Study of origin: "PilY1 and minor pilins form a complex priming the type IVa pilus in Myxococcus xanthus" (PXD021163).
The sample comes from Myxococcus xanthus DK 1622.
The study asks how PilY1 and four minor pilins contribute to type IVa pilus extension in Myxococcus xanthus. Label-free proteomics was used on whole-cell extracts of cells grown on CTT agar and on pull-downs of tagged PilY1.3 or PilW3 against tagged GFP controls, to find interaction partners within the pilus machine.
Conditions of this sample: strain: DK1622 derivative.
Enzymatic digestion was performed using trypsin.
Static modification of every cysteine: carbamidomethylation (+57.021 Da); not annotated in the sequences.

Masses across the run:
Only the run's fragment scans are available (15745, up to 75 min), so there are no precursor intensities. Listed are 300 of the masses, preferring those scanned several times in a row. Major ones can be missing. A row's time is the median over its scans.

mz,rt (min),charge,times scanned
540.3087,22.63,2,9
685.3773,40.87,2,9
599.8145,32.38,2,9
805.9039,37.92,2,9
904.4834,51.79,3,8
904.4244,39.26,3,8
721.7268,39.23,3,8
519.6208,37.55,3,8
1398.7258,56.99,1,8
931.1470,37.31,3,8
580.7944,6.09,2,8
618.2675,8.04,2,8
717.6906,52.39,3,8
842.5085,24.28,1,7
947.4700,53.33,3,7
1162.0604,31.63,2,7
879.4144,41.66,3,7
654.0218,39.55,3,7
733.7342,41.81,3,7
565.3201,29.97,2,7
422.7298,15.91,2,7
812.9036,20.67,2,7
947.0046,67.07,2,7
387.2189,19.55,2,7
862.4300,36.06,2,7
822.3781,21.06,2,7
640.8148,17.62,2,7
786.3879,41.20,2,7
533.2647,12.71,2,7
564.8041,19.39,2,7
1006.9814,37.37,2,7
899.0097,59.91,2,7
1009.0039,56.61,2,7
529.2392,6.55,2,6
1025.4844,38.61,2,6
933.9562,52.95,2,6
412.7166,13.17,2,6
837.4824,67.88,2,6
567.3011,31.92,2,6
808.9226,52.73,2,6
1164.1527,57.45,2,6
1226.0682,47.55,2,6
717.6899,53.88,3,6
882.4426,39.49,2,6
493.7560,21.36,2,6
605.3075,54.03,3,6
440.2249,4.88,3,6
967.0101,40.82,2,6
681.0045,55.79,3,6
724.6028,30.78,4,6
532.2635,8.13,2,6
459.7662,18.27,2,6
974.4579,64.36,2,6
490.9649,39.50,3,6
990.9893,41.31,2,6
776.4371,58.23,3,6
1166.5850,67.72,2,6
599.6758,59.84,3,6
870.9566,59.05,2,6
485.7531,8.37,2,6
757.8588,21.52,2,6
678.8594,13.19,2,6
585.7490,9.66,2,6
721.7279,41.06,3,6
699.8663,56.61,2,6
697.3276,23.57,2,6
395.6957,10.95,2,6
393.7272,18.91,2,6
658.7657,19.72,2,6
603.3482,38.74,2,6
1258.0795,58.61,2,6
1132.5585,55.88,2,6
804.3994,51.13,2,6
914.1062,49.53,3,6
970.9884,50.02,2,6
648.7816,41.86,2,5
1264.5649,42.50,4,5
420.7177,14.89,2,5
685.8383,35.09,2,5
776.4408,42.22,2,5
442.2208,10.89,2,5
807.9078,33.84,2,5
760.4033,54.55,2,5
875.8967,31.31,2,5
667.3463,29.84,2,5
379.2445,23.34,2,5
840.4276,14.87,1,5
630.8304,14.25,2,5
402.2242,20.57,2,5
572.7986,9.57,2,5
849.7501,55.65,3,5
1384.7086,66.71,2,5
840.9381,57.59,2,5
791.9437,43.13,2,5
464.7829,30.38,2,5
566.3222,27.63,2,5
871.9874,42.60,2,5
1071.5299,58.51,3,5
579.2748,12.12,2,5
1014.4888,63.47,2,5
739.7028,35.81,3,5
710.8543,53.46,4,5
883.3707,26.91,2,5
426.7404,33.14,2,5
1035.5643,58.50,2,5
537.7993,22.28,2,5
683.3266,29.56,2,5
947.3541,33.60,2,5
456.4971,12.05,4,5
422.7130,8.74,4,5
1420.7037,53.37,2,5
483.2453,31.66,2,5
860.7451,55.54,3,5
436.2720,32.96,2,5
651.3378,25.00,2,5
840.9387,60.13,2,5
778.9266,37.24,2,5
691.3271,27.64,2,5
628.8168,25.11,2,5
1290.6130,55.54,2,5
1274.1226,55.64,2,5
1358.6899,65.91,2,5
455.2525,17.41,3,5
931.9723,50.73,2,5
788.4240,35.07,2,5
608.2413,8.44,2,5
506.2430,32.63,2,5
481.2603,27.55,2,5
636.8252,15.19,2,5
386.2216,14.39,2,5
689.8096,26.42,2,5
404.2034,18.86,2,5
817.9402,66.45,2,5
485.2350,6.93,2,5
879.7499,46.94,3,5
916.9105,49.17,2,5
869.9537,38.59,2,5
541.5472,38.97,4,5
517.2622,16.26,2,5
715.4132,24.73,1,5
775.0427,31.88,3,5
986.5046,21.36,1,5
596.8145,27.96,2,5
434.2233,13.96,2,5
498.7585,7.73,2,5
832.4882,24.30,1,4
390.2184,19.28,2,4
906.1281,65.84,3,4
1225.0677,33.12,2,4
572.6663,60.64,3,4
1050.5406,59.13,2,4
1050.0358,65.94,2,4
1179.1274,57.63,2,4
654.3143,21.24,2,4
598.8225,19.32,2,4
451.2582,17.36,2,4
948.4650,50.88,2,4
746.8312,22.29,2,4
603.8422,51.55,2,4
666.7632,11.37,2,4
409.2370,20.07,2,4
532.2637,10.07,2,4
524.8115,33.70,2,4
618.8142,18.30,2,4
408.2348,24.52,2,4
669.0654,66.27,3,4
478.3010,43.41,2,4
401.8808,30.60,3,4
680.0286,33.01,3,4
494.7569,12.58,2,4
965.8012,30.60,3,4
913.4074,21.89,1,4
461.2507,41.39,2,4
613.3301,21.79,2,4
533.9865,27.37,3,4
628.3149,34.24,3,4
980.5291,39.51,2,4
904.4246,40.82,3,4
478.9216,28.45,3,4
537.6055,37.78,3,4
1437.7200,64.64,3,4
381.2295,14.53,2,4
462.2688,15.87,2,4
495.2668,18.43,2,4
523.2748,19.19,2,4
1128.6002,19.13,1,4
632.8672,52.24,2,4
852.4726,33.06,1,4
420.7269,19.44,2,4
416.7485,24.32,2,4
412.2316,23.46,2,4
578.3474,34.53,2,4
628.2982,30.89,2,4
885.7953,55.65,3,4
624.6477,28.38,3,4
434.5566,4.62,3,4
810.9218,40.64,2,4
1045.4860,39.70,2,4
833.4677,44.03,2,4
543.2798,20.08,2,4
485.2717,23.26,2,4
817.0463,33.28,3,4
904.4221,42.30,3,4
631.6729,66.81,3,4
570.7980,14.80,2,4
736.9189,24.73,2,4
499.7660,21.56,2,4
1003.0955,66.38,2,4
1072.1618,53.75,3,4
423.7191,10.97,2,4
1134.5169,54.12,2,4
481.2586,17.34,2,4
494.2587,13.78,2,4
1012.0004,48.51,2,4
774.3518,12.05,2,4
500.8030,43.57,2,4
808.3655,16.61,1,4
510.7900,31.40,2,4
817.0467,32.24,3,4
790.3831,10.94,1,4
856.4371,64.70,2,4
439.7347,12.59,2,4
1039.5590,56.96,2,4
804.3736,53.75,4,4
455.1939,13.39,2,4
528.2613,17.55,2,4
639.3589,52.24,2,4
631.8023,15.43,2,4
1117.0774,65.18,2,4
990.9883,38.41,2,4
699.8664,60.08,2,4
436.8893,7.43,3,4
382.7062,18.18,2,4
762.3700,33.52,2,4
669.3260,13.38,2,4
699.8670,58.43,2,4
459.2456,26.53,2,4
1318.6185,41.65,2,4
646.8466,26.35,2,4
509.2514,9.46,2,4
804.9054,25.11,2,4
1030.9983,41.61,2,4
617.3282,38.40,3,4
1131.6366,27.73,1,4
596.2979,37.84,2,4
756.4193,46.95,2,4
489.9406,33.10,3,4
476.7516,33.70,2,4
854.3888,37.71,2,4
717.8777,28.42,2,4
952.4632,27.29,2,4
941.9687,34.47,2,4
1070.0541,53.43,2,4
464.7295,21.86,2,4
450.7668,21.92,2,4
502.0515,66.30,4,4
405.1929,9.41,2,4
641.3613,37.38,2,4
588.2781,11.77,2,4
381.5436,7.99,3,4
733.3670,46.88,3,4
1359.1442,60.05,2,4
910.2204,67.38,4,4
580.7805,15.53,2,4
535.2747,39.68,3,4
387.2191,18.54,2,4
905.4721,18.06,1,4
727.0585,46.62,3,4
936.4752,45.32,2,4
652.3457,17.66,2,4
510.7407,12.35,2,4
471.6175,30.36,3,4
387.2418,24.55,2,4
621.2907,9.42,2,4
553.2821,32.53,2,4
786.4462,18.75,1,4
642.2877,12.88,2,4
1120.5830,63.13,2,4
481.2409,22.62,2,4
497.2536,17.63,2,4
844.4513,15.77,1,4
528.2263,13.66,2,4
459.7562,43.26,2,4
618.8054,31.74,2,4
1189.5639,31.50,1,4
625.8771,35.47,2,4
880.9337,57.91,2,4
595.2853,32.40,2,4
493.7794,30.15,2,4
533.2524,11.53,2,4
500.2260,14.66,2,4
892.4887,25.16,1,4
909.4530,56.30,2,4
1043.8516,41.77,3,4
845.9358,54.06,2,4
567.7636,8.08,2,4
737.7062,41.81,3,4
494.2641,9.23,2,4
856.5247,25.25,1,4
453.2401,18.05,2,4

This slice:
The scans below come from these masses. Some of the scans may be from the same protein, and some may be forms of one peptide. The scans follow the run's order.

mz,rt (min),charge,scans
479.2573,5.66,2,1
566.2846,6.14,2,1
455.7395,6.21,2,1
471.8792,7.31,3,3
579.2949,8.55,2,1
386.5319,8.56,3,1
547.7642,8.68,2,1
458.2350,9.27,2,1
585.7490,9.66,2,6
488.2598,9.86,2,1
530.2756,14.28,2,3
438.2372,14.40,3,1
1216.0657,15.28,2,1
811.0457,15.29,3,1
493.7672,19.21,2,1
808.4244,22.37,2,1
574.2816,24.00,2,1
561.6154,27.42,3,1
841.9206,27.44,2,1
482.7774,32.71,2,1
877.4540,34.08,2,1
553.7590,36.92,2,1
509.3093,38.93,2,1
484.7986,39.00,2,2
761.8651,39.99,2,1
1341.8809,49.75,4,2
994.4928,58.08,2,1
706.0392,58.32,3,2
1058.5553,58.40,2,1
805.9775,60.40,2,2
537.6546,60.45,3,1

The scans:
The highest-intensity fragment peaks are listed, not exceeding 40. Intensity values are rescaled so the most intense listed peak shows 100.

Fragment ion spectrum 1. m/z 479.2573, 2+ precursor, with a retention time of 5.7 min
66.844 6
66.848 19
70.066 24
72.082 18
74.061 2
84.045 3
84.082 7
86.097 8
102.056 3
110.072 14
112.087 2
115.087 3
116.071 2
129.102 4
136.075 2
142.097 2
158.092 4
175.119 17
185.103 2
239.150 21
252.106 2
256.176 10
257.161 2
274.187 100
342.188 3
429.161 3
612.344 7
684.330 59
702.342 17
Assignments:
mz,ion
274.19,y2
684.33,b6
70.07,Imm-P
239.15,b2-NH3
72.08,Imm-V
175.12,y1
702.34,y6
256.18,b2
158.09,y1-NH3
429.16,int. PSED
84.05,Imm-E-H2O
102.06,Imm-E
257.16,y2-NH3
112.09,Imm-R-NH3
Sequence: VRPSEDVR
Confidence: fairly high
Protein: Cytochrome oxidase assembly protein (MXAN_0602, Q1DEQ3)

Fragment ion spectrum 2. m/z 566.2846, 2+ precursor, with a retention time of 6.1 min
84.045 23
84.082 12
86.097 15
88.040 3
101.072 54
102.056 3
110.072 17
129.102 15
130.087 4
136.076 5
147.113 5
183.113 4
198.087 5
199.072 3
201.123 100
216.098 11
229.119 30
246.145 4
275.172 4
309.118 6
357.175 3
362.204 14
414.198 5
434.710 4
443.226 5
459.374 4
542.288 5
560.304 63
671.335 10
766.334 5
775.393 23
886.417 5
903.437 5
Assignments:
mz,ion
201.12,a2
560.30,y5
101.07,Imm-Q
229.12,b2
84.05,Imm-Q-NH3
775.39,y7
129.10,y1-H2O
86.10,Imm-L/I
362.20,y3
84.08,Imm-K-NH3
216.10,int. QS
671.34,y6-NH3
443.23,y8-H2O 2+
147.11,y1
198.09,int. QS-H2O
542.29,y5-H2O
414.20,int. SQPT
886.42,y8-NH3
275.17,y2
130.09,y1-NH3
88.04,a1
357.18,b3
Sequence: DLQSQPTSQK
Confidence: high
Protein: TPR domain protein (MXAN_3736, Q1D602)

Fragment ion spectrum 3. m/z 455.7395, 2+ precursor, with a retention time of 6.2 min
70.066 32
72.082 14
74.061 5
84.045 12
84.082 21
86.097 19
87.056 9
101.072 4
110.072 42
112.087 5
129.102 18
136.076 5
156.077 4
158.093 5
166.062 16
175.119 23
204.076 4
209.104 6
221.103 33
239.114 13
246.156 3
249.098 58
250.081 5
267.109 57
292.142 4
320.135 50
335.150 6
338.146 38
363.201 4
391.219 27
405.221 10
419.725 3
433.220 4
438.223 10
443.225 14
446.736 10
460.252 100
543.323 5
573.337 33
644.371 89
Assignments:
mz,ion
460.25,y4
644.37,y6
249.10,b2-H2O
267.11,b2
320.14,b3-H2O
110.07,Imm-H
338.15,b3
573.34,y5
70.07,Imm-P
391.22,y7 2+
175.12,y1
86.10,Imm-L/I
443.23,y4-NH3
239.11,a2
84.05,Imm-E-H2O
446.74,p-H2O 2+
209.10,int. HA
158.09,y1-NH3
74.06,Imm-T
112.09,Imm-R-NH3
433.22,b4-H2O
363.20,y3
Sequence: EHALPSTR
Confidence: high
Protein: DUF962 domain-containing protein (MXAN_7064, Q1CWP6)

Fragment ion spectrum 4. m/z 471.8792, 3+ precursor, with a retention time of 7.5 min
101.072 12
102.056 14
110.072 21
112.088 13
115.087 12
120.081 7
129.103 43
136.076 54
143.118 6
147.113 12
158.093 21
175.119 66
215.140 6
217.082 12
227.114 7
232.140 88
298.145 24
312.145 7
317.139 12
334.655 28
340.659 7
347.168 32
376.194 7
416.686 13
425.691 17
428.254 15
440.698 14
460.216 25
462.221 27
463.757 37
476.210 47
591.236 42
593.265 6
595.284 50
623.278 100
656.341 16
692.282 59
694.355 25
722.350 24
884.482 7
Assignments:
mz,ion
623.28,b5
232.14,y2
175.12,y1
692.28,y6
136.08,Imm-Y
595.28,a5
476.21,y4
591.24,y5
347.17,y3
694.36,a6
460.22,b4
722.35,b6
158.09,y1-NH3
102.06,Imm-E
112.09,Imm-R-NH3
217.08,int. ES
312.15,b5 2+
227.11,b2-NH3
Sequence: SRESYVTDEDGR
Confidence: high
Protein: Lipoprotein (MXAN_6884, Q1CX74)

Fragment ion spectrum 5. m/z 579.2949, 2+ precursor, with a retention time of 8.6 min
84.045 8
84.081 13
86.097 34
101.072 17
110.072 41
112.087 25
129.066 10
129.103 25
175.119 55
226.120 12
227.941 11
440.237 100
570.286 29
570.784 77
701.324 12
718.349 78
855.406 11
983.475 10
Assignments:
mz,ion
440.24,y3
718.35,b6
570.78,p-NH3 2+
175.12,y1
110.07,Imm-H
86.10,Imm-L/I
570.29,p-H2O 2+
112.09,Imm-R-NH3
101.07,Imm-Q
701.32,b6-NH3
855.41,b7
983.48,b8
84.05,Imm-E-H2O
Sequence: RGELFDHQR
Confidence: fairly high
Protein: Peptidase, M13 (Neprilysin) family (MXAN_3160, Q1D7L0)

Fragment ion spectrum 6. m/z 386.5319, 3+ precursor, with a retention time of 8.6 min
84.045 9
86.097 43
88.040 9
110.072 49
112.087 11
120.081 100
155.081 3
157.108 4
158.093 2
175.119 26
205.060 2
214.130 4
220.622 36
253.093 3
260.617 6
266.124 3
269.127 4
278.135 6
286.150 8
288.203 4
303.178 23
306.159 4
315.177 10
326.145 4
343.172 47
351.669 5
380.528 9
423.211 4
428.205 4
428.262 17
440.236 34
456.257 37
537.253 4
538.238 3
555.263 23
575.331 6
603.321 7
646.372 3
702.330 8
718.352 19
The same neutral mass as scan 5, at another charge and at about the same time. The peaks in common include scan 5's b6, y1 and y3.
Assignments:
mz,ion
120.08,Imm-F
110.07,Imm-H
343.17,b3
86.10,Imm-L/I
456.26,b4
220.62,y3 2+
440.24,y3
175.12,y1
303.18,y2
555.26,y4
718.35,b6
428.26,a4
112.09,Imm-R-NH3
315.18,a3
88.04,Imm-D
84.05,Imm-E-H2O
380.53,p-H2O 3+
286.15,y2-NH3
702.33,y5
603.32,b5
278.14,y4 2+
575.33,a5
351.67,y5 2+
214.13,b2
269.13,y4-H2O 2+
326.15,b3-NH3
537.25,y4-H2O
423.21,y3-NH3
428.21,b7 2+
157.11,y1-H2O
266.12,int. HQ
253.09,int. DH
538.24,y4-NH3
158.09,y1-NH3
Sequence: RGELFDHQR
Confidence: high
Protein: Peptidase, M13 (Neprilysin) family (MXAN_3160, Q1D7L0)

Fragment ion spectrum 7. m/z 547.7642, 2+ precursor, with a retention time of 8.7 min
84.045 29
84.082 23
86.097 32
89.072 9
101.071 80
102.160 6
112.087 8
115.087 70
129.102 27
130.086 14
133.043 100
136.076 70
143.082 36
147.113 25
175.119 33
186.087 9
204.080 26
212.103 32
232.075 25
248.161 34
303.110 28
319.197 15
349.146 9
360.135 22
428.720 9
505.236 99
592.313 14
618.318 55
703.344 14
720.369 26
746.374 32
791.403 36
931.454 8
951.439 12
Assignments:
mz,ion
505.24,y5
101.07,Imm-Q
136.08,Imm-Y
618.32,y6
175.12,y1
746.37,y7
86.10,Imm-L/I
84.05,Imm-E-H2O
428.72,y8-H2O 2+
349.15,b3
931.45,y9
112.09,Imm-R-NH3
Sequence: YGQQLGGSER
Confidence: fairly high
Protein: Uncharacterized protein (MXAN_1300, Q1DCR6)
Probably co-isolated: AACAQCLATK, charge 2, m/z 547.26; its peaks: b2 143.08, y1 147.11, y2 248.16, b3 303.11, y3 319.20, y5 592.31, y6 720.37, y7 791.40, y8 951.44

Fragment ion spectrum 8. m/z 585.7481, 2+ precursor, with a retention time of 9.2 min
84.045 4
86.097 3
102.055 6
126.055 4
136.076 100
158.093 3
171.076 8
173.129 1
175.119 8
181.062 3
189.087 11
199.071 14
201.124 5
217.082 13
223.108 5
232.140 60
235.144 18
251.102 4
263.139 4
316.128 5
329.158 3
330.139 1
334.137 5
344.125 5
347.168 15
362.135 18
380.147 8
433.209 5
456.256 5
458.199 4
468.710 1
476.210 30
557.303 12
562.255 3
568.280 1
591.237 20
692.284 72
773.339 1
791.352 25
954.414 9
Compared with scan 4, this peptide measures about 243.13 Da lighter. The peaks in common include scan 4's y1, y2, y3, y4, y5 and y6. Shifted by that mass: that scan's b4 to 217.08 (b2 here), b5 to 380.15 (b3 here).
Assignments:
mz,ion
136.08,Imm-Y
692.28,y6
232.14,y2
476.21,y4
791.35,y7
591.24,y5
235.14,int. YV-CO
362.14,b3-H2O
347.17,y3
199.07,b2-H2O
217.08,b2
189.09,a2
954.41,y8
380.15,b3
175.12,y1
102.06,a1
223.11,int. SY-CO
201.12,int. VT
263.14,int. YV
84.05,Imm-E-H2O
251.10,int. SY
458.20,y4-H2O
158.09,y1-NH3
329.16,y3-H2O
562.26,b5-H2O
773.34,y7-H2O
173.13,int. VT-CO
468.71,y8-H2O 2+
330.14,y3-NH3
Sequence: ESYVTDEDGR
Confidence: high
Protein: Lipoprotein (MXAN_6884, Q1CX74)

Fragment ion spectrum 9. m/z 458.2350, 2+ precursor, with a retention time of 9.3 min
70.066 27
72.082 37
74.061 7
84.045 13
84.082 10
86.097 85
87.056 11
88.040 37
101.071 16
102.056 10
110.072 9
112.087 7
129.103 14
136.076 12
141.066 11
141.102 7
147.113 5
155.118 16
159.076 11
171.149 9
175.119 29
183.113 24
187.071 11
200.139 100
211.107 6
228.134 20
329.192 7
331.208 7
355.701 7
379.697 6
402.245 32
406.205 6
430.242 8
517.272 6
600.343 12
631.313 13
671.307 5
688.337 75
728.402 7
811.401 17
Assignments:
mz,ion
200.14,a2
86.10,Imm-L/I
688.34,y7
72.08,Imm-V
88.04,Imm-D
402.25,y4
175.12,y1
228.13,b2
631.31,y6
87.06,a1
159.08,int. DA-CO
187.07,int. DA
331.21,y3
112.09,Imm-R-NH3
517.27,y5
211.11,b2-NH3
671.31,y7-NH3
Sequence: NLGNDAGVR
Confidence: high
Protein: Organic hydroperoxide resistance protein (ohr, Q1DEK0)

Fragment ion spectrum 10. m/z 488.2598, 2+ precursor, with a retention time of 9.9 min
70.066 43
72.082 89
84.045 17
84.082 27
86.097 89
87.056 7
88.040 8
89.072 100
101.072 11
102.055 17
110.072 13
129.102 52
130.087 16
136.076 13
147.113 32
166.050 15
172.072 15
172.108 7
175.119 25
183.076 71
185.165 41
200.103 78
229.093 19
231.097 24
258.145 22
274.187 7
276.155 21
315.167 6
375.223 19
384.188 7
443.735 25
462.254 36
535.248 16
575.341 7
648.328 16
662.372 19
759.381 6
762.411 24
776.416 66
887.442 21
Assignments:
mz,ion
72.08,Imm-V
86.10,Imm-L/I
200.10,b2
183.08,b2-NH3
776.42,y7
129.10,y1-H2O
462.25,y4
147.11,y1
84.08,Imm-K-NH3
443.74,y8-H2O 2+
258.15,y2-H2O
276.16,y2
887.44,y8-NH3
662.37,y6
375.22,y3
102.06,Imm-E
84.05,Imm-E-H2O
130.09,y1-NH3
101.07,Imm-Q
87.06,Imm-N
575.34,y5
172.11,a2
315.17,int. NSL
759.38,y7-NH3
Sequence: AQNSLSVEK
Confidence: high
Protein: Outer membrane protein, OMP85 family (MXAN_6464, Q1CYD6)

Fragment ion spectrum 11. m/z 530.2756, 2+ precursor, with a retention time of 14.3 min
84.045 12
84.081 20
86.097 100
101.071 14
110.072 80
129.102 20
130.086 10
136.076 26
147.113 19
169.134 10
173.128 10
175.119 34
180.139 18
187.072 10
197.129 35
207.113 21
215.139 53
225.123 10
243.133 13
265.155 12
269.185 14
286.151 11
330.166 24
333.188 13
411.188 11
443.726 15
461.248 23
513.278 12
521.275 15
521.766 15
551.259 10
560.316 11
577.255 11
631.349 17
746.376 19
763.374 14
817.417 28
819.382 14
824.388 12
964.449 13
Assignments:
mz,ion
86.10,Imm-L/I
215.14,a2
175.12,y1
817.42,y8
461.25,y4
746.38,y7
631.35,y6
521.77,p-NH3 2+
521.28,p-H2O 2+
101.07,Imm-Q
333.19,y3
243.13,b2
84.05,Imm-E-H2O
411.19,b4-H2O
560.32,y5
225.12,b2-H2O
187.07,int. AD
Sequence: ELADAVQGTR
Confidence: high
Protein: DUF3137 domain-containing protein (MXAN_0957, Q1DDQ5)

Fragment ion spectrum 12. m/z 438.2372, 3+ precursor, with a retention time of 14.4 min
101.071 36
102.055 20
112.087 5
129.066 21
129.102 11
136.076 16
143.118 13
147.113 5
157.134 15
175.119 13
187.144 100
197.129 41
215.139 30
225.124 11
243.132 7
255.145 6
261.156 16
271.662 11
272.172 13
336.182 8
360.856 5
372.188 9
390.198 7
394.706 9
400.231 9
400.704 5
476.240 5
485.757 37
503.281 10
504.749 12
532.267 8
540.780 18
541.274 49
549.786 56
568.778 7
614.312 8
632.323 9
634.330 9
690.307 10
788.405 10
Assignments:
mz,ion
187.14,a2
549.79,y9 2+
541.27,y9-NH3 2+
197.13,b2-H2O
485.76,y8 2+
101.07,Imm-Q
215.14,b2
102.06,Imm-E
540.78,y9-H2O 2+
272.17,y2
175.12,y1
225.12,int. LE-H2O
271.66,y4 2+
336.18,y5 2+
243.13,int. LE
255.15,y2-NH3
112.09,Imm-R-NH3
400.70,y6 2+
Sequence: TLQGLEENRPR
Confidence: high
Protein: Peptidase, M13 (Neprilysin) family (MXAN_3160, Q1D7L0)

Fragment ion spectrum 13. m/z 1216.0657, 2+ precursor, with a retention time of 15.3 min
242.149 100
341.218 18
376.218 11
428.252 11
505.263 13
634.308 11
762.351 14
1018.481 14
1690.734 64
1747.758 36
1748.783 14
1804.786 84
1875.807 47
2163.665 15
Assignments:
mz,ion
242.15,b2
1804.79,y16
1690.73,y14
1875.81,y17
1747.76,y15
341.22,b3
762.35,y6
1018.48,y8
505.26,y4
634.31,y5
376.22,y3
428.25,b4
Sequence: LQVSQAGGPSTEEEQQQEEQTK
Confidence: high
Protein: Biopolymer transport protein, ExbD/TolR family (MXAN_6861, Q1CX95)

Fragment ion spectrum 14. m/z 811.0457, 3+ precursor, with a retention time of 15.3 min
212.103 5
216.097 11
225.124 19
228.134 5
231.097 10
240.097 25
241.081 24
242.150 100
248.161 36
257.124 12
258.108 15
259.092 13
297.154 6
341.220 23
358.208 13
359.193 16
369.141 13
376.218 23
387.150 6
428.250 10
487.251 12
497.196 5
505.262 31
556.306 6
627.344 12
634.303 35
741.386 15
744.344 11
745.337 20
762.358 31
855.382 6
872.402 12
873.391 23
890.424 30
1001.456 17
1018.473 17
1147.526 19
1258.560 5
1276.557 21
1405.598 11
The same neutral mass as scan 13, in a different charge state and at about the same time. Shared peaks include scan 13's b2, b3, b4, y3, y4, y5, y6 and y8.
Assignments:
mz,ion
242.15,b2
248.16,y2
634.30,y5
762.36,y6
505.26,y4
890.42,y7
240.10,int. EQ-H2O
241.08,int. EE-H2O
873.39,y7-NH3
341.22,b3
376.22,y3
1276.56,y10
745.34,y6-NH3
225.12,b2-NH3
1147.53,y9
1001.46,y8-NH3
1018.47,y8
359.19,y3-NH3
741.39,b8
258.11,int. EQ
358.21,y3-H2O
259.09,int. EE
369.14,int. EEQ-H2O
872.40,y7-H2O
257.12,int. QQ
487.25,y4-H2O
627.34,b6
744.34,y6-H2O
1405.60,y11
216.10,int. SQ
231.10,int. TE
428.25,b4
556.31,b5
387.15,int. EEQ
212.10,int. GGP
228.13,int. QV
1258.56,y10-H2O
Sequence: LQVSQAGGPSTEEEQQQEEQTK
Confidence: high
Protein: Biopolymer transport protein, ExbD/TolR family (MXAN_6861, Q1CX95)

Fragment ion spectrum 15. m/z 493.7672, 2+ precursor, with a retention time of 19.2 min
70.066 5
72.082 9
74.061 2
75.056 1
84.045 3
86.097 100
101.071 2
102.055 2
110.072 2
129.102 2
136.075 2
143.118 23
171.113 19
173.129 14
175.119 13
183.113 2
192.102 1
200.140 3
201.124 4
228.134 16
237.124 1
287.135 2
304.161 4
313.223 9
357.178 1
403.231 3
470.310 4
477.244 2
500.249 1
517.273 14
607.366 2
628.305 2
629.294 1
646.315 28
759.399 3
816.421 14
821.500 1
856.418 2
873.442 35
Assignments:
mz,ion
86.10,Imm-L/I
873.44,y8
646.32,y5
143.12,a2
171.11,b2
228.13,b3
816.42,y7
517.27,y4
175.12,y1
72.08,Imm-V
304.16,y2
759.40,y6
200.14,a3
403.23,y3
84.05,Imm-E-H2O
628.31,y5-H2O
102.06,Imm-E
287.14,y2-NH3
856.42,y8-NH3
357.18,int. IEN
629.29,y5-NH3
500.25,y4-NH3
Sequence: LGGIENVER
Confidence: high
Protein: Transporter, MotA/TolQ/ExbB proton channel family (MXAN_5753, Q1D0D3)

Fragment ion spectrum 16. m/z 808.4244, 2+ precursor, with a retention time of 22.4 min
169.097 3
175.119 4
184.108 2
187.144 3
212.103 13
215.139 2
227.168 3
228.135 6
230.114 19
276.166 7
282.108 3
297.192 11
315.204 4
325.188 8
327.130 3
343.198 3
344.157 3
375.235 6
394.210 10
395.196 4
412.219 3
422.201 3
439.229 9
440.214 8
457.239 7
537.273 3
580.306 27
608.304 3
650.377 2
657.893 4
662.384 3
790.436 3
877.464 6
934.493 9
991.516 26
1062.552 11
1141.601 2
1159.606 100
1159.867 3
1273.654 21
Assignments:
mz,ion
1159.61,y12
580.31,y12 2+
991.52,y10
1273.65,y13
230.11,b3
212.10,b3-H2O
1062.55,y11
934.49,y9
439.23,b5-H2O
440.21,b5-NH3
325.19,b4-H2O
457.24,b5
276.17,y2
228.14,int. LN
375.24,y3
175.12,y1
315.20,a4
169.10,int. PA
790.44,y7
608.30,b7-NH3
343.20,b4
662.38,y6
187.14,int. TL-CO
215.14,int. TL
1141.60,y12-H2O
Sequence: AGTLNPAGGSQSSIVTR
Confidence: high
Protein: Outer membrane protein, OMP85 family (MXAN_6464, Q1CYD6)

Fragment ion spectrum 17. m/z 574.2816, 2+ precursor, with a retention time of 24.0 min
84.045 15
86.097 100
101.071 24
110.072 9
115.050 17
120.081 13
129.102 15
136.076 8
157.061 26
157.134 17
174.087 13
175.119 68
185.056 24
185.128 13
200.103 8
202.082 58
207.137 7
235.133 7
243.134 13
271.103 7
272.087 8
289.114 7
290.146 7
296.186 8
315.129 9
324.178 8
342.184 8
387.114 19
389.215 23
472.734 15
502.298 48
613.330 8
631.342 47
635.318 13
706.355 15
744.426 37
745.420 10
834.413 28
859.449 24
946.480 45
Assignments:
mz,ion
86.10,Imm-L/I
175.12,y1
202.08,b2
502.30,y4
631.34,y5
946.48,y8
744.43,y6
859.45,y7
185.06,b2-NH3
389.22,y3
387.11,b4-NH3
84.05,Imm-E-H2O
243.13,int. LE
174.09,a2
613.33,y5-H2O
272.09,b3-NH3
289.11,b3
290.15,y2
271.10,b3-H2O
Sequence: SNSDLEIVDR
Confidence: high
Protein: Uncharacterized protein (MXAN_3695, Q1D641)

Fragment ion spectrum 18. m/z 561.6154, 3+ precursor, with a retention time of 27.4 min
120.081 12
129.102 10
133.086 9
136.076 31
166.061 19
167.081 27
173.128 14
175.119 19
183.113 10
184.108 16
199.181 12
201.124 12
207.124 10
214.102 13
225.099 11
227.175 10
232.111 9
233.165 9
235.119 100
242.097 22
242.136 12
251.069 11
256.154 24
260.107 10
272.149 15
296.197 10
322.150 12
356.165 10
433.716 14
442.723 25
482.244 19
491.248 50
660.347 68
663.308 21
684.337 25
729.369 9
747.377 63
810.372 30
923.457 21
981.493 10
Assignments:
mz,ion
235.12,int. PH
660.35,y5
747.38,y6
491.25,y8 2+
136.08,Imm-Y
684.34,b6-H2O
442.72,y7 2+
242.10,b2-H2O
482.24,y8-H2O 2+
175.12,y1
433.72,y7-H2O 2+
322.15,int. PHS
199.18,int. LL-CO
225.10,int. HS
981.49,y8
260.11,b2
227.18,int. LL
207.12,int. PH-CO
356.17,b3-NH3
729.37,y6-H2O
232.11,a2
Sequence: QMLLTDPHSPPQYR
Confidence: fairly high
Protein: Peptidase, M13 (Neprilysin) family (MXAN_3160, Q1D7L0)

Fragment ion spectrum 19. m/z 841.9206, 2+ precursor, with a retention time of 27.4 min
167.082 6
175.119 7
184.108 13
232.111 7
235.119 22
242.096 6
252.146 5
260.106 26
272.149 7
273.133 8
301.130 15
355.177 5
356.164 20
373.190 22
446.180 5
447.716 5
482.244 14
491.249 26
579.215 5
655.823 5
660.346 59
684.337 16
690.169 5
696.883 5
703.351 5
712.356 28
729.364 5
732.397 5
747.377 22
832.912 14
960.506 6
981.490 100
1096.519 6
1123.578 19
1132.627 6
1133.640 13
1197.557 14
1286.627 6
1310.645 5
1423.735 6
The same neutral mass as scan 18, in a different charge state and at about the same time. The peaks in common include that scan's b2, y1, y5, y6, y8 and y8 2+.
Assignments:
mz,ion
981.49,y8
660.35,y5
491.25,y8 2+
260.11,b2
235.12,int. PH
747.38,y6
373.19,b3
356.16,b3-NH3
684.34,b6-H2O
1197.56,y10
482.24,y8-H2O 2+
832.91,p-H2O 2+
175.12,y1
232.11,a2
1423.74,y12
242.10,b2-H2O
1096.52,y9
1310.65,y11
355.18,b3-H2O
729.36,y6-H2O
655.82,y11 2+
Sequence: QMLLTDPHSPPQYR
Confidence: high
Protein: Peptidase, M13 (Neprilysin) family (MXAN_3160, Q1D7L0)

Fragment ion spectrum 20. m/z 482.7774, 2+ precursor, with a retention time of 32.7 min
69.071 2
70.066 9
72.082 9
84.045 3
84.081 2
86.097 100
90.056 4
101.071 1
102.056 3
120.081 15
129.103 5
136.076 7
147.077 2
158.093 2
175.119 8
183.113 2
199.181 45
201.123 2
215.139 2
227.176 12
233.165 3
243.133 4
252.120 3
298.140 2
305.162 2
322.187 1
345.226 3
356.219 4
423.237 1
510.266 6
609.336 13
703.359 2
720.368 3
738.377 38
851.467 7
Assignments:
mz,ion
86.10,Imm-L/I
199.18,a2
738.38,y6
120.08,Imm-F
609.34,y5
227.18,b2
72.08,Imm-V
175.12,y1
851.47,y7
510.27,y4
243.13,int. IE
356.22,b3
84.05,Imm-E-H2O
720.37,y6-H2O
102.06,Imm-E
215.14,int. IE-CO
158.09,y1-NH3
305.16,y2-NH3
423.24,y3
322.19,y2
Sequence: IIEVSTFR
Confidence: high
Protein: Poly(A) polymerase I (pcnB, Q1D9A9)

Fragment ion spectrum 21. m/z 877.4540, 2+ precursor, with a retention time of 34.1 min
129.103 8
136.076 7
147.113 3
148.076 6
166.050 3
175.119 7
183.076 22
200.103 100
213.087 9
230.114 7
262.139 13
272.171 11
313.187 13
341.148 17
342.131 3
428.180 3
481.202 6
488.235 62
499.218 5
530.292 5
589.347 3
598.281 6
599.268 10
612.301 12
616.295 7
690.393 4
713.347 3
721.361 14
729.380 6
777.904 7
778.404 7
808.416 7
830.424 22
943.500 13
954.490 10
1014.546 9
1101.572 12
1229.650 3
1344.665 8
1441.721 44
Assignments:
mz,ion
200.10,b2
488.24,y4
1441.72,y13
183.08,b2-NH3
830.42,y7
341.15,int. PDQ
721.36,y13 2+
313.19,b3
262.14,y2
943.50,y8
612.30,int. PDQSAI
1101.57,y10
599.27,y5-NH3
1014.55,y9
213.09,int. PD
129.10,y1-H2O
1344.67,y12
778.40,y14 2+ M+1
616.30,y5
777.90,y14 2+
598.28,y5-H2O
729.38,y6
499.22,int. PDQSA
1229.65,y11
147.11,y1
342.13,int. PED
428.18,int. PDQS
Sequence: AQLPDQSAITLQPEDK
Confidence: high
Protein: Biopolymer transport protein, ExbD/TolR family (MXAN_6861, Q1CX95)

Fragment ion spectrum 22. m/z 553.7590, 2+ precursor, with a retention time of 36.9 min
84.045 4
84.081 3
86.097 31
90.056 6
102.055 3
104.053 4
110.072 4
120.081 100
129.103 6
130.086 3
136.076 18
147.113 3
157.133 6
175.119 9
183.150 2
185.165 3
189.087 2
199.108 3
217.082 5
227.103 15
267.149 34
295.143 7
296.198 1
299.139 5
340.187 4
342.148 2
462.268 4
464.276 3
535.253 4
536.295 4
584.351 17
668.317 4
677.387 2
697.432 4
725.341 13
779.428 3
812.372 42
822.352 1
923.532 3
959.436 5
Assignments:
mz,ion
120.08,Imm-F
812.37,y8
267.15,a2
725.34,y7
175.12,y1
295.14,b2
959.44,y9
668.32,y6
104.05,Imm-M
Sequence: FFSGGGTFMR
Confidence: high
Protein: Outer membrane protein, OMP85 family (MXAN_6464, Q1CYD6)

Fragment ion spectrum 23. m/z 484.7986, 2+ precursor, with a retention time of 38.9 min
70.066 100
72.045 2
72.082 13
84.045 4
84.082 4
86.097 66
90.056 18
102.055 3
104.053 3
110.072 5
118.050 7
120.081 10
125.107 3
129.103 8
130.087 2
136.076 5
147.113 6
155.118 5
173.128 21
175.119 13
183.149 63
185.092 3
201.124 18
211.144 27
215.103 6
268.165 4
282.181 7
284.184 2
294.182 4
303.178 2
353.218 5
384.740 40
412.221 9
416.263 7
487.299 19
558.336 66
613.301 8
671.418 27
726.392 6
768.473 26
Assignments:
mz,ion
70.07,Imm-P
558.34,y5
86.10,Imm-L/I
183.15,int. PL-CO
384.74,y7 2+
211.14,int. PL
671.42,y6
768.47,y7
173.13,a2
487.30,y4
201.12,b2
175.12,y1
282.18,int. PLA
416.26,y3
353.22,int. PLAA
84.05,Imm-Q-NH3
185.09,int. SP
303.18,y2
Sequence: LSPLAALQR
Confidence: high
Protein: Outer membrane protein, OMP85 family (MXAN_6464, Q1CYD6)

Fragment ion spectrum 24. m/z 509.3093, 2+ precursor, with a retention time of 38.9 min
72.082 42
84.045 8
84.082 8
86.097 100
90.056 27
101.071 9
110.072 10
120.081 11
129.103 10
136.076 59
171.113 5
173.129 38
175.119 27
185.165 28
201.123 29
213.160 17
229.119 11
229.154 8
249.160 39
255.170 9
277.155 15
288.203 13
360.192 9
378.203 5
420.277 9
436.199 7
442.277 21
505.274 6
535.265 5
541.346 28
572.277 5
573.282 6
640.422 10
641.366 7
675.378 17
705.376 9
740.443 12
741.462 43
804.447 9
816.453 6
Assignments:
mz,ion
86.10,Imm-L/I
136.08,Imm-Y
741.46,y7
72.08,Imm-V
249.16,a2
173.13,int. TV-CO
201.12,int. TV
541.35,y5
175.12,y1
442.28,y4
277.16,b2
288.20,y2
360.19,b3-H2O
378.20,b3
Sequence: YLTVVGPIR
Confidence: high
Protein: Outer membrane protein, OMP85 family (MXAN_6464, Q1CYD6)

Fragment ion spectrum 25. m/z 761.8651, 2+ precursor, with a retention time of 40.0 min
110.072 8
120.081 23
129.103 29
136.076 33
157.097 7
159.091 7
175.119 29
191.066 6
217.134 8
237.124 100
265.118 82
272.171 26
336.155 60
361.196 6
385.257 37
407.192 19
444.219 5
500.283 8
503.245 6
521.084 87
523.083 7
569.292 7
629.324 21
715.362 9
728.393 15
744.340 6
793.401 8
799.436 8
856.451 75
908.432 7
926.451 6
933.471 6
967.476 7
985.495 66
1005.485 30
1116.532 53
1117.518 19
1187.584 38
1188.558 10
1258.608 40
Assignments:
mz,ion
237.12,a2
265.12,b2
856.45,y8
985.50,y9
336.16,b3
1116.53,y10
1258.61,y12
1187.58,y11
385.26,y3
136.08,Imm-Y
175.12,y1
272.17,y2
629.32,y5
407.19,b4
728.39,y6
799.44,y7
500.28,y4
967.48,y9-H2O
Sequence: TYAAMEGAVEDLPR
Confidence: high
Protein: Poly(A) polymerase I (pcnB, Q1D9A9)

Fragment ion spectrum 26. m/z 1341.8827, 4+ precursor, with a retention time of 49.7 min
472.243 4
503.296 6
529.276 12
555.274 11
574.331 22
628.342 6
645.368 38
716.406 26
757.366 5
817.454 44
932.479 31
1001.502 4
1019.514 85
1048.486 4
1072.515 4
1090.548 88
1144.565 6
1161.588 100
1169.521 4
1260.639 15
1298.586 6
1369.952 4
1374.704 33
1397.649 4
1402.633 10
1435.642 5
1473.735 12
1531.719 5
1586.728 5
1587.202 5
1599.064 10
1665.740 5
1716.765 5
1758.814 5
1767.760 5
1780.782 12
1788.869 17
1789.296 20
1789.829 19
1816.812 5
Assignments: -
Sequence: not identified

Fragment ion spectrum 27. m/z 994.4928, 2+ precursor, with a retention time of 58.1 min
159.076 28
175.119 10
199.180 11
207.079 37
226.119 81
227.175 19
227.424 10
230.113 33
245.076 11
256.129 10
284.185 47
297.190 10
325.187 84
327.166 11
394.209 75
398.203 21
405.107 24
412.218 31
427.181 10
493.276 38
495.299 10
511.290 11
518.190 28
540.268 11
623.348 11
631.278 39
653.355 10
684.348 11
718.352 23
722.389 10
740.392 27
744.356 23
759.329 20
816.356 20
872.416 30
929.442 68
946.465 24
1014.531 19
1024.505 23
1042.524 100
Assignments:
mz,ion
1042.52,b10
325.19,int. PQV
929.44,b9
631.28,b5
207.08,y2
230.11,int. SAA
412.22,int. PQVS
872.42,b8
518.19,int. IDEC
405.11,int. DEC
946.47,y10
1024.51,b10-H2O
744.36,b6
227.18,b2
1014.53,a10
511.29,int. PQVSV
199.18,a2
Sequence: IIDECIGAGLPQVSVSAAMG
Confidence: fairly high
Protein: Biopolymer transport protein, ExbD/TolR family (MXAN_6861, Q1CX95)

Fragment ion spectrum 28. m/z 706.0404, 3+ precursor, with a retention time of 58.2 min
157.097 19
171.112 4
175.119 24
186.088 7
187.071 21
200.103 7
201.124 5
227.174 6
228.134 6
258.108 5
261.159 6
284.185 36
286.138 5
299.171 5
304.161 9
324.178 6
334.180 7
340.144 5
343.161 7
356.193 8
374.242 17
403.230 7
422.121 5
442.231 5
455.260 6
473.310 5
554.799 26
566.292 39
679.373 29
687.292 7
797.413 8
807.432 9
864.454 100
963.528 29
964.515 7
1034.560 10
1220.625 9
Assignments:
mz,ion
864.45,y7
566.29,y4
963.53,y8
679.37,y5
175.12,y1
187.07,int. GE
157.10,b2
1034.56,y9
807.43,y6
1220.63,y11
304.16,y2
797.41,b8
356.19,b4
343.16,int. VNE
186.09,int. GQ
200.10,int. AQ
403.23,y3
228.13,b3
455.26,b5
442.23,int. VNEV
286.14,int. VGE
299.17,int. VAQ
258.11,int. GEA
171.11,int. VA
Sequence: GVAQVNEVVGEAVGQLYVER
Confidence: high
Protein: Peptidase, M13 (Neprilysin) family (MXAN_3160, Q1D7L0)

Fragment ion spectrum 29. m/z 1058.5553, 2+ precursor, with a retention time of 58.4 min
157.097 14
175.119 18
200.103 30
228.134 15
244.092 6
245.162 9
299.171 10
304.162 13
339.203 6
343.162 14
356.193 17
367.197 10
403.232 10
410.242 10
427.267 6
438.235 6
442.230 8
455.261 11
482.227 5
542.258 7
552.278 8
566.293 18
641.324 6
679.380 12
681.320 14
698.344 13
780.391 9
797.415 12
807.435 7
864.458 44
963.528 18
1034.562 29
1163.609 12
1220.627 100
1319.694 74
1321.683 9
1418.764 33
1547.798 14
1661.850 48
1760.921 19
The same neutral mass as scan 28, in a different charge state and at about the same time. Recurring here: that scan's y3, y4, y5, y6, y7, y8, y9 and y11.
Assignments:
mz,ion
1220.63,y11
1319.69,y12
1661.85,y15
864.46,y7
1418.76,y13
200.10,int. AQ
1034.56,y9
1760.92,y16
963.53,y8
175.12,y1
566.29,y4
356.19,b4
228.13,b3
1547.80,y14
343.16,int. VNE
157.10,b2
681.32,b7-NH3
304.16,y2
698.34,b7
1163.61,y10
679.38,y5
797.42,b8
455.26,b5
403.23,y3
299.17,int. VAQ
780.39,b8-NH3
442.23,int. VNEV
552.28,b6-NH3
807.44,y6
438.24,b5-NH3
244.09,int. NE
427.27,a5
Sequence: GVAQVNEVVGEAVGQLYVER
Confidence: high
Protein: Peptidase, M13 (Neprilysin) family (MXAN_3160, Q1D7L0)

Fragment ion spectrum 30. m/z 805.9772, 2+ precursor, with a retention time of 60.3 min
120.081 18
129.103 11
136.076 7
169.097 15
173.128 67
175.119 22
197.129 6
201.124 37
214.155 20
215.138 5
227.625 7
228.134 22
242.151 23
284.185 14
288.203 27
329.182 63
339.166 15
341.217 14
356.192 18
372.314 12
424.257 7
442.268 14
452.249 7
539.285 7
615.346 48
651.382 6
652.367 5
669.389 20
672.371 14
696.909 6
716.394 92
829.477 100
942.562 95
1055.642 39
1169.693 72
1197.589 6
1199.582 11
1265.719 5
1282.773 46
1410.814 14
Assignments:
mz,ion
829.48,y7
942.56,y8
716.39,y6
1169.69,y10
173.13,a2
329.18,b3
615.35,y5
1282.77,y11
1055.64,y9
201.12,b2
288.20,y2
242.15,int. QL
175.12,y1
228.13,int. VQ
669.39,b6
214.16,int. QL-CO
356.19,int. QLN
442.27,b4
341.22,int. VQL
539.29,b5-NH3
424.26,b4-H2O
696.91,y12-H2O 2+
651.38,b6-H2O
197.13,int. IT-H2O
652.37,b6-NH3
215.14,int. IT
Sequence: TVQLNLLITPTELR
Confidence: high
Protein: Biopolymer transport protein, ExbD/TolR family (MXAN_6861, Q1CX95)

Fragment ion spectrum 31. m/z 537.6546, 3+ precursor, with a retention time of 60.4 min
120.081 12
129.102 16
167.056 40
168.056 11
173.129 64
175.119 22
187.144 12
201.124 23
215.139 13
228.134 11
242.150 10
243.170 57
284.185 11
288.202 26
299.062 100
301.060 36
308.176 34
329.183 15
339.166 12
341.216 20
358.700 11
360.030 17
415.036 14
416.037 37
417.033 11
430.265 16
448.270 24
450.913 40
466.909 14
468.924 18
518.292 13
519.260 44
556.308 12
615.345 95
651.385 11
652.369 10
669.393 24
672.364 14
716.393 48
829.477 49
The same neutral mass as scan 30, in a different charge state and at about the same time. The peaks in common include that scan's b2, b3, b6, y1, y2, y5, y6 and y7.
Assignments:
mz,ion
615.35,y5
173.13,a2
829.48,y7
716.39,y6
308.18,y5 2+
288.20,y2
669.39,b6
201.12,b2
175.12,y1
341.22,int. VQL
329.18,b3
518.29,y4
215.14,int. IT
187.14,int. IT-CO
556.31,b5
228.13,int. VQ
358.70,y6 2+
651.39,b6-H2O
652.37,b6-NH3
242.15,int. QL
Sequence: TVQLNLLITPTELR
Confidence: high
Protein: Biopolymer transport protein, ExbD/TolR family (MXAN_6861, Q1CX95)

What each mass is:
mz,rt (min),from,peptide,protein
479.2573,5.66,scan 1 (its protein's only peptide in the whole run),VRPSEDVR,Cytochrome oxidase assembly protein (Q1DEQ3) (rests on one peptide)
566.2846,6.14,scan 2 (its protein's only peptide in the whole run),DLQSQPTSQK,TPR domain protein (Q1D602) (rests on one peptide)
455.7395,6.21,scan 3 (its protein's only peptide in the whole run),EHALPSTR,DUF962 domain-containing protein (Q1CWP6) (rests on one peptide)
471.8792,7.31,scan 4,SRESYVTDEDGR,Lipoprotein (Q1CX74)
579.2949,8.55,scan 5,RGELFDHQR,"Peptidase, M13 (Neprilysin) family (Q1D7L0)"
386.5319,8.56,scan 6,RGELFDHQR,"Peptidase, M13 (Neprilysin) family (Q1D7L0)"
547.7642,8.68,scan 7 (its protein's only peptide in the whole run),YGQQLGGSER,Uncharacterized protein (Q1DCR6) (rests on one peptide)
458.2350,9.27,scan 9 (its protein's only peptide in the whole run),NLGNDAGVR,ohr (rests on one peptide)
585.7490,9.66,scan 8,ESYVTDEDGR,Lipoprotein (Q1CX74)
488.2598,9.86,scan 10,AQNSLSVEK,"Outer membrane protein, OMP85 family (Q1CYD6)"
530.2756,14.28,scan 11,ELADAVQGTR,DUF3137 domain-containing protein (Q1DDQ5)
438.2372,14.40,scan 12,TLQGLEENRPR,"Peptidase, M13 (Neprilysin) family (Q1D7L0)"
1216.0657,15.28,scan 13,LQVSQAGGPSTEEEQQQEEQTK,"Biopolymer transport protein, ExbD/TolR family (Q1CX95)"
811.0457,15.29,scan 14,LQVSQAGGPSTEEEQQQEEQTK,"Biopolymer transport protein, ExbD/TolR family (Q1CX95)"
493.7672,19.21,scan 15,LGGIENVER,"Transporter, MotA/TolQ/ExbB proton channel family (Q1D0D3)"
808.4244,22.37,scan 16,AGTLNPAGGSQSSIVTR,"Outer membrane protein, OMP85 family (Q1CYD6)"
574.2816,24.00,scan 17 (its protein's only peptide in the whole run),SNSDLEIVDR,Uncharacterized protein (Q1D641) (rests on one peptide)
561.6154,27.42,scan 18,QMLLTDPHSPPQYR,"Peptidase, M13 (Neprilysin) family (Q1D7L0)"
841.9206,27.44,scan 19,QMLLTDPHSPPQYR,"Peptidase, M13 (Neprilysin) family (Q1D7L0)"
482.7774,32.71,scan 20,IIEVSTFR,pcnB
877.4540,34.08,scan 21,AQLPDQSAITLQPEDK,"Biopolymer transport protein, ExbD/TolR family (Q1CX95)"
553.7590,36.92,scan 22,FFSGGGTFMR,"Outer membrane protein, OMP85 family (Q1CYD6)"
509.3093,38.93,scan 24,YLTVVGPIR,"Outer membrane protein, OMP85 family (Q1CYD6)"
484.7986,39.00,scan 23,LSPLAALQR,"Outer membrane protein, OMP85 family (Q1CYD6)"
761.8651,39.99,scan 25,TYAAMEGAVEDLPR,pcnB
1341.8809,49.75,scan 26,unassigned,-
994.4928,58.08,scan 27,IIDECIGAGLPQVSVSAAMG,"Biopolymer transport protein, ExbD/TolR family (Q1CX95)"
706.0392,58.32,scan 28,GVAQVNEVVGEAVGQLYVER,"Peptidase, M13 (Neprilysin) family (Q1D7L0)"
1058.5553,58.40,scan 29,GVAQVNEVVGEAVGQLYVER,"Peptidase, M13 (Neprilysin) family (Q1D7L0)"
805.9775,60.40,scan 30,TVQLNLLITPTELR,"Biopolymer transport protein, ExbD/TolR family (Q1CX95)"
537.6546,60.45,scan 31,TVQLNLLITPTELR,"Biopolymer transport protein, ExbD/TolR family (Q1CX95)"

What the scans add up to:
- Scans 4 and 8: 2 peptides of Lipoprotein (MXAN_6884, Q1CX74). These scans cover residues 92-103 of its 178 residues.
- Scans 5, 6, 12, 18, 19, 28 and 29: 4 peptides of Peptidase, M13 (Neprilysin) family (MXAN_3160, Q1D7L0). These scans cover residues 361-371, 375-394, 469-477 and 656-669 of its 703 residues.
- Scans 10, 16, 22, 23 and 24: 5 peptides of Outer membrane protein, OMP85 family (MXAN_6464, Q1CYD6). These scans cover residues 376-384, 519-545, 552-560 and 642-650 of its 715 residues.
- Scans 13, 14, 21, 27, 30 and 31: 4 peptides of Biopolymer transport protein, ExbD/TolR family (MXAN_6861, Q1CX95). These scans cover residues 49-84, 119-134 and 143-162 of its 162 residues.
- Scans 20 and 25: 2 peptides of Poly(A) polymerase I (pcnB, Q1D9A9). These scans cover residues 192-199 and 305-318 of its 548 residues.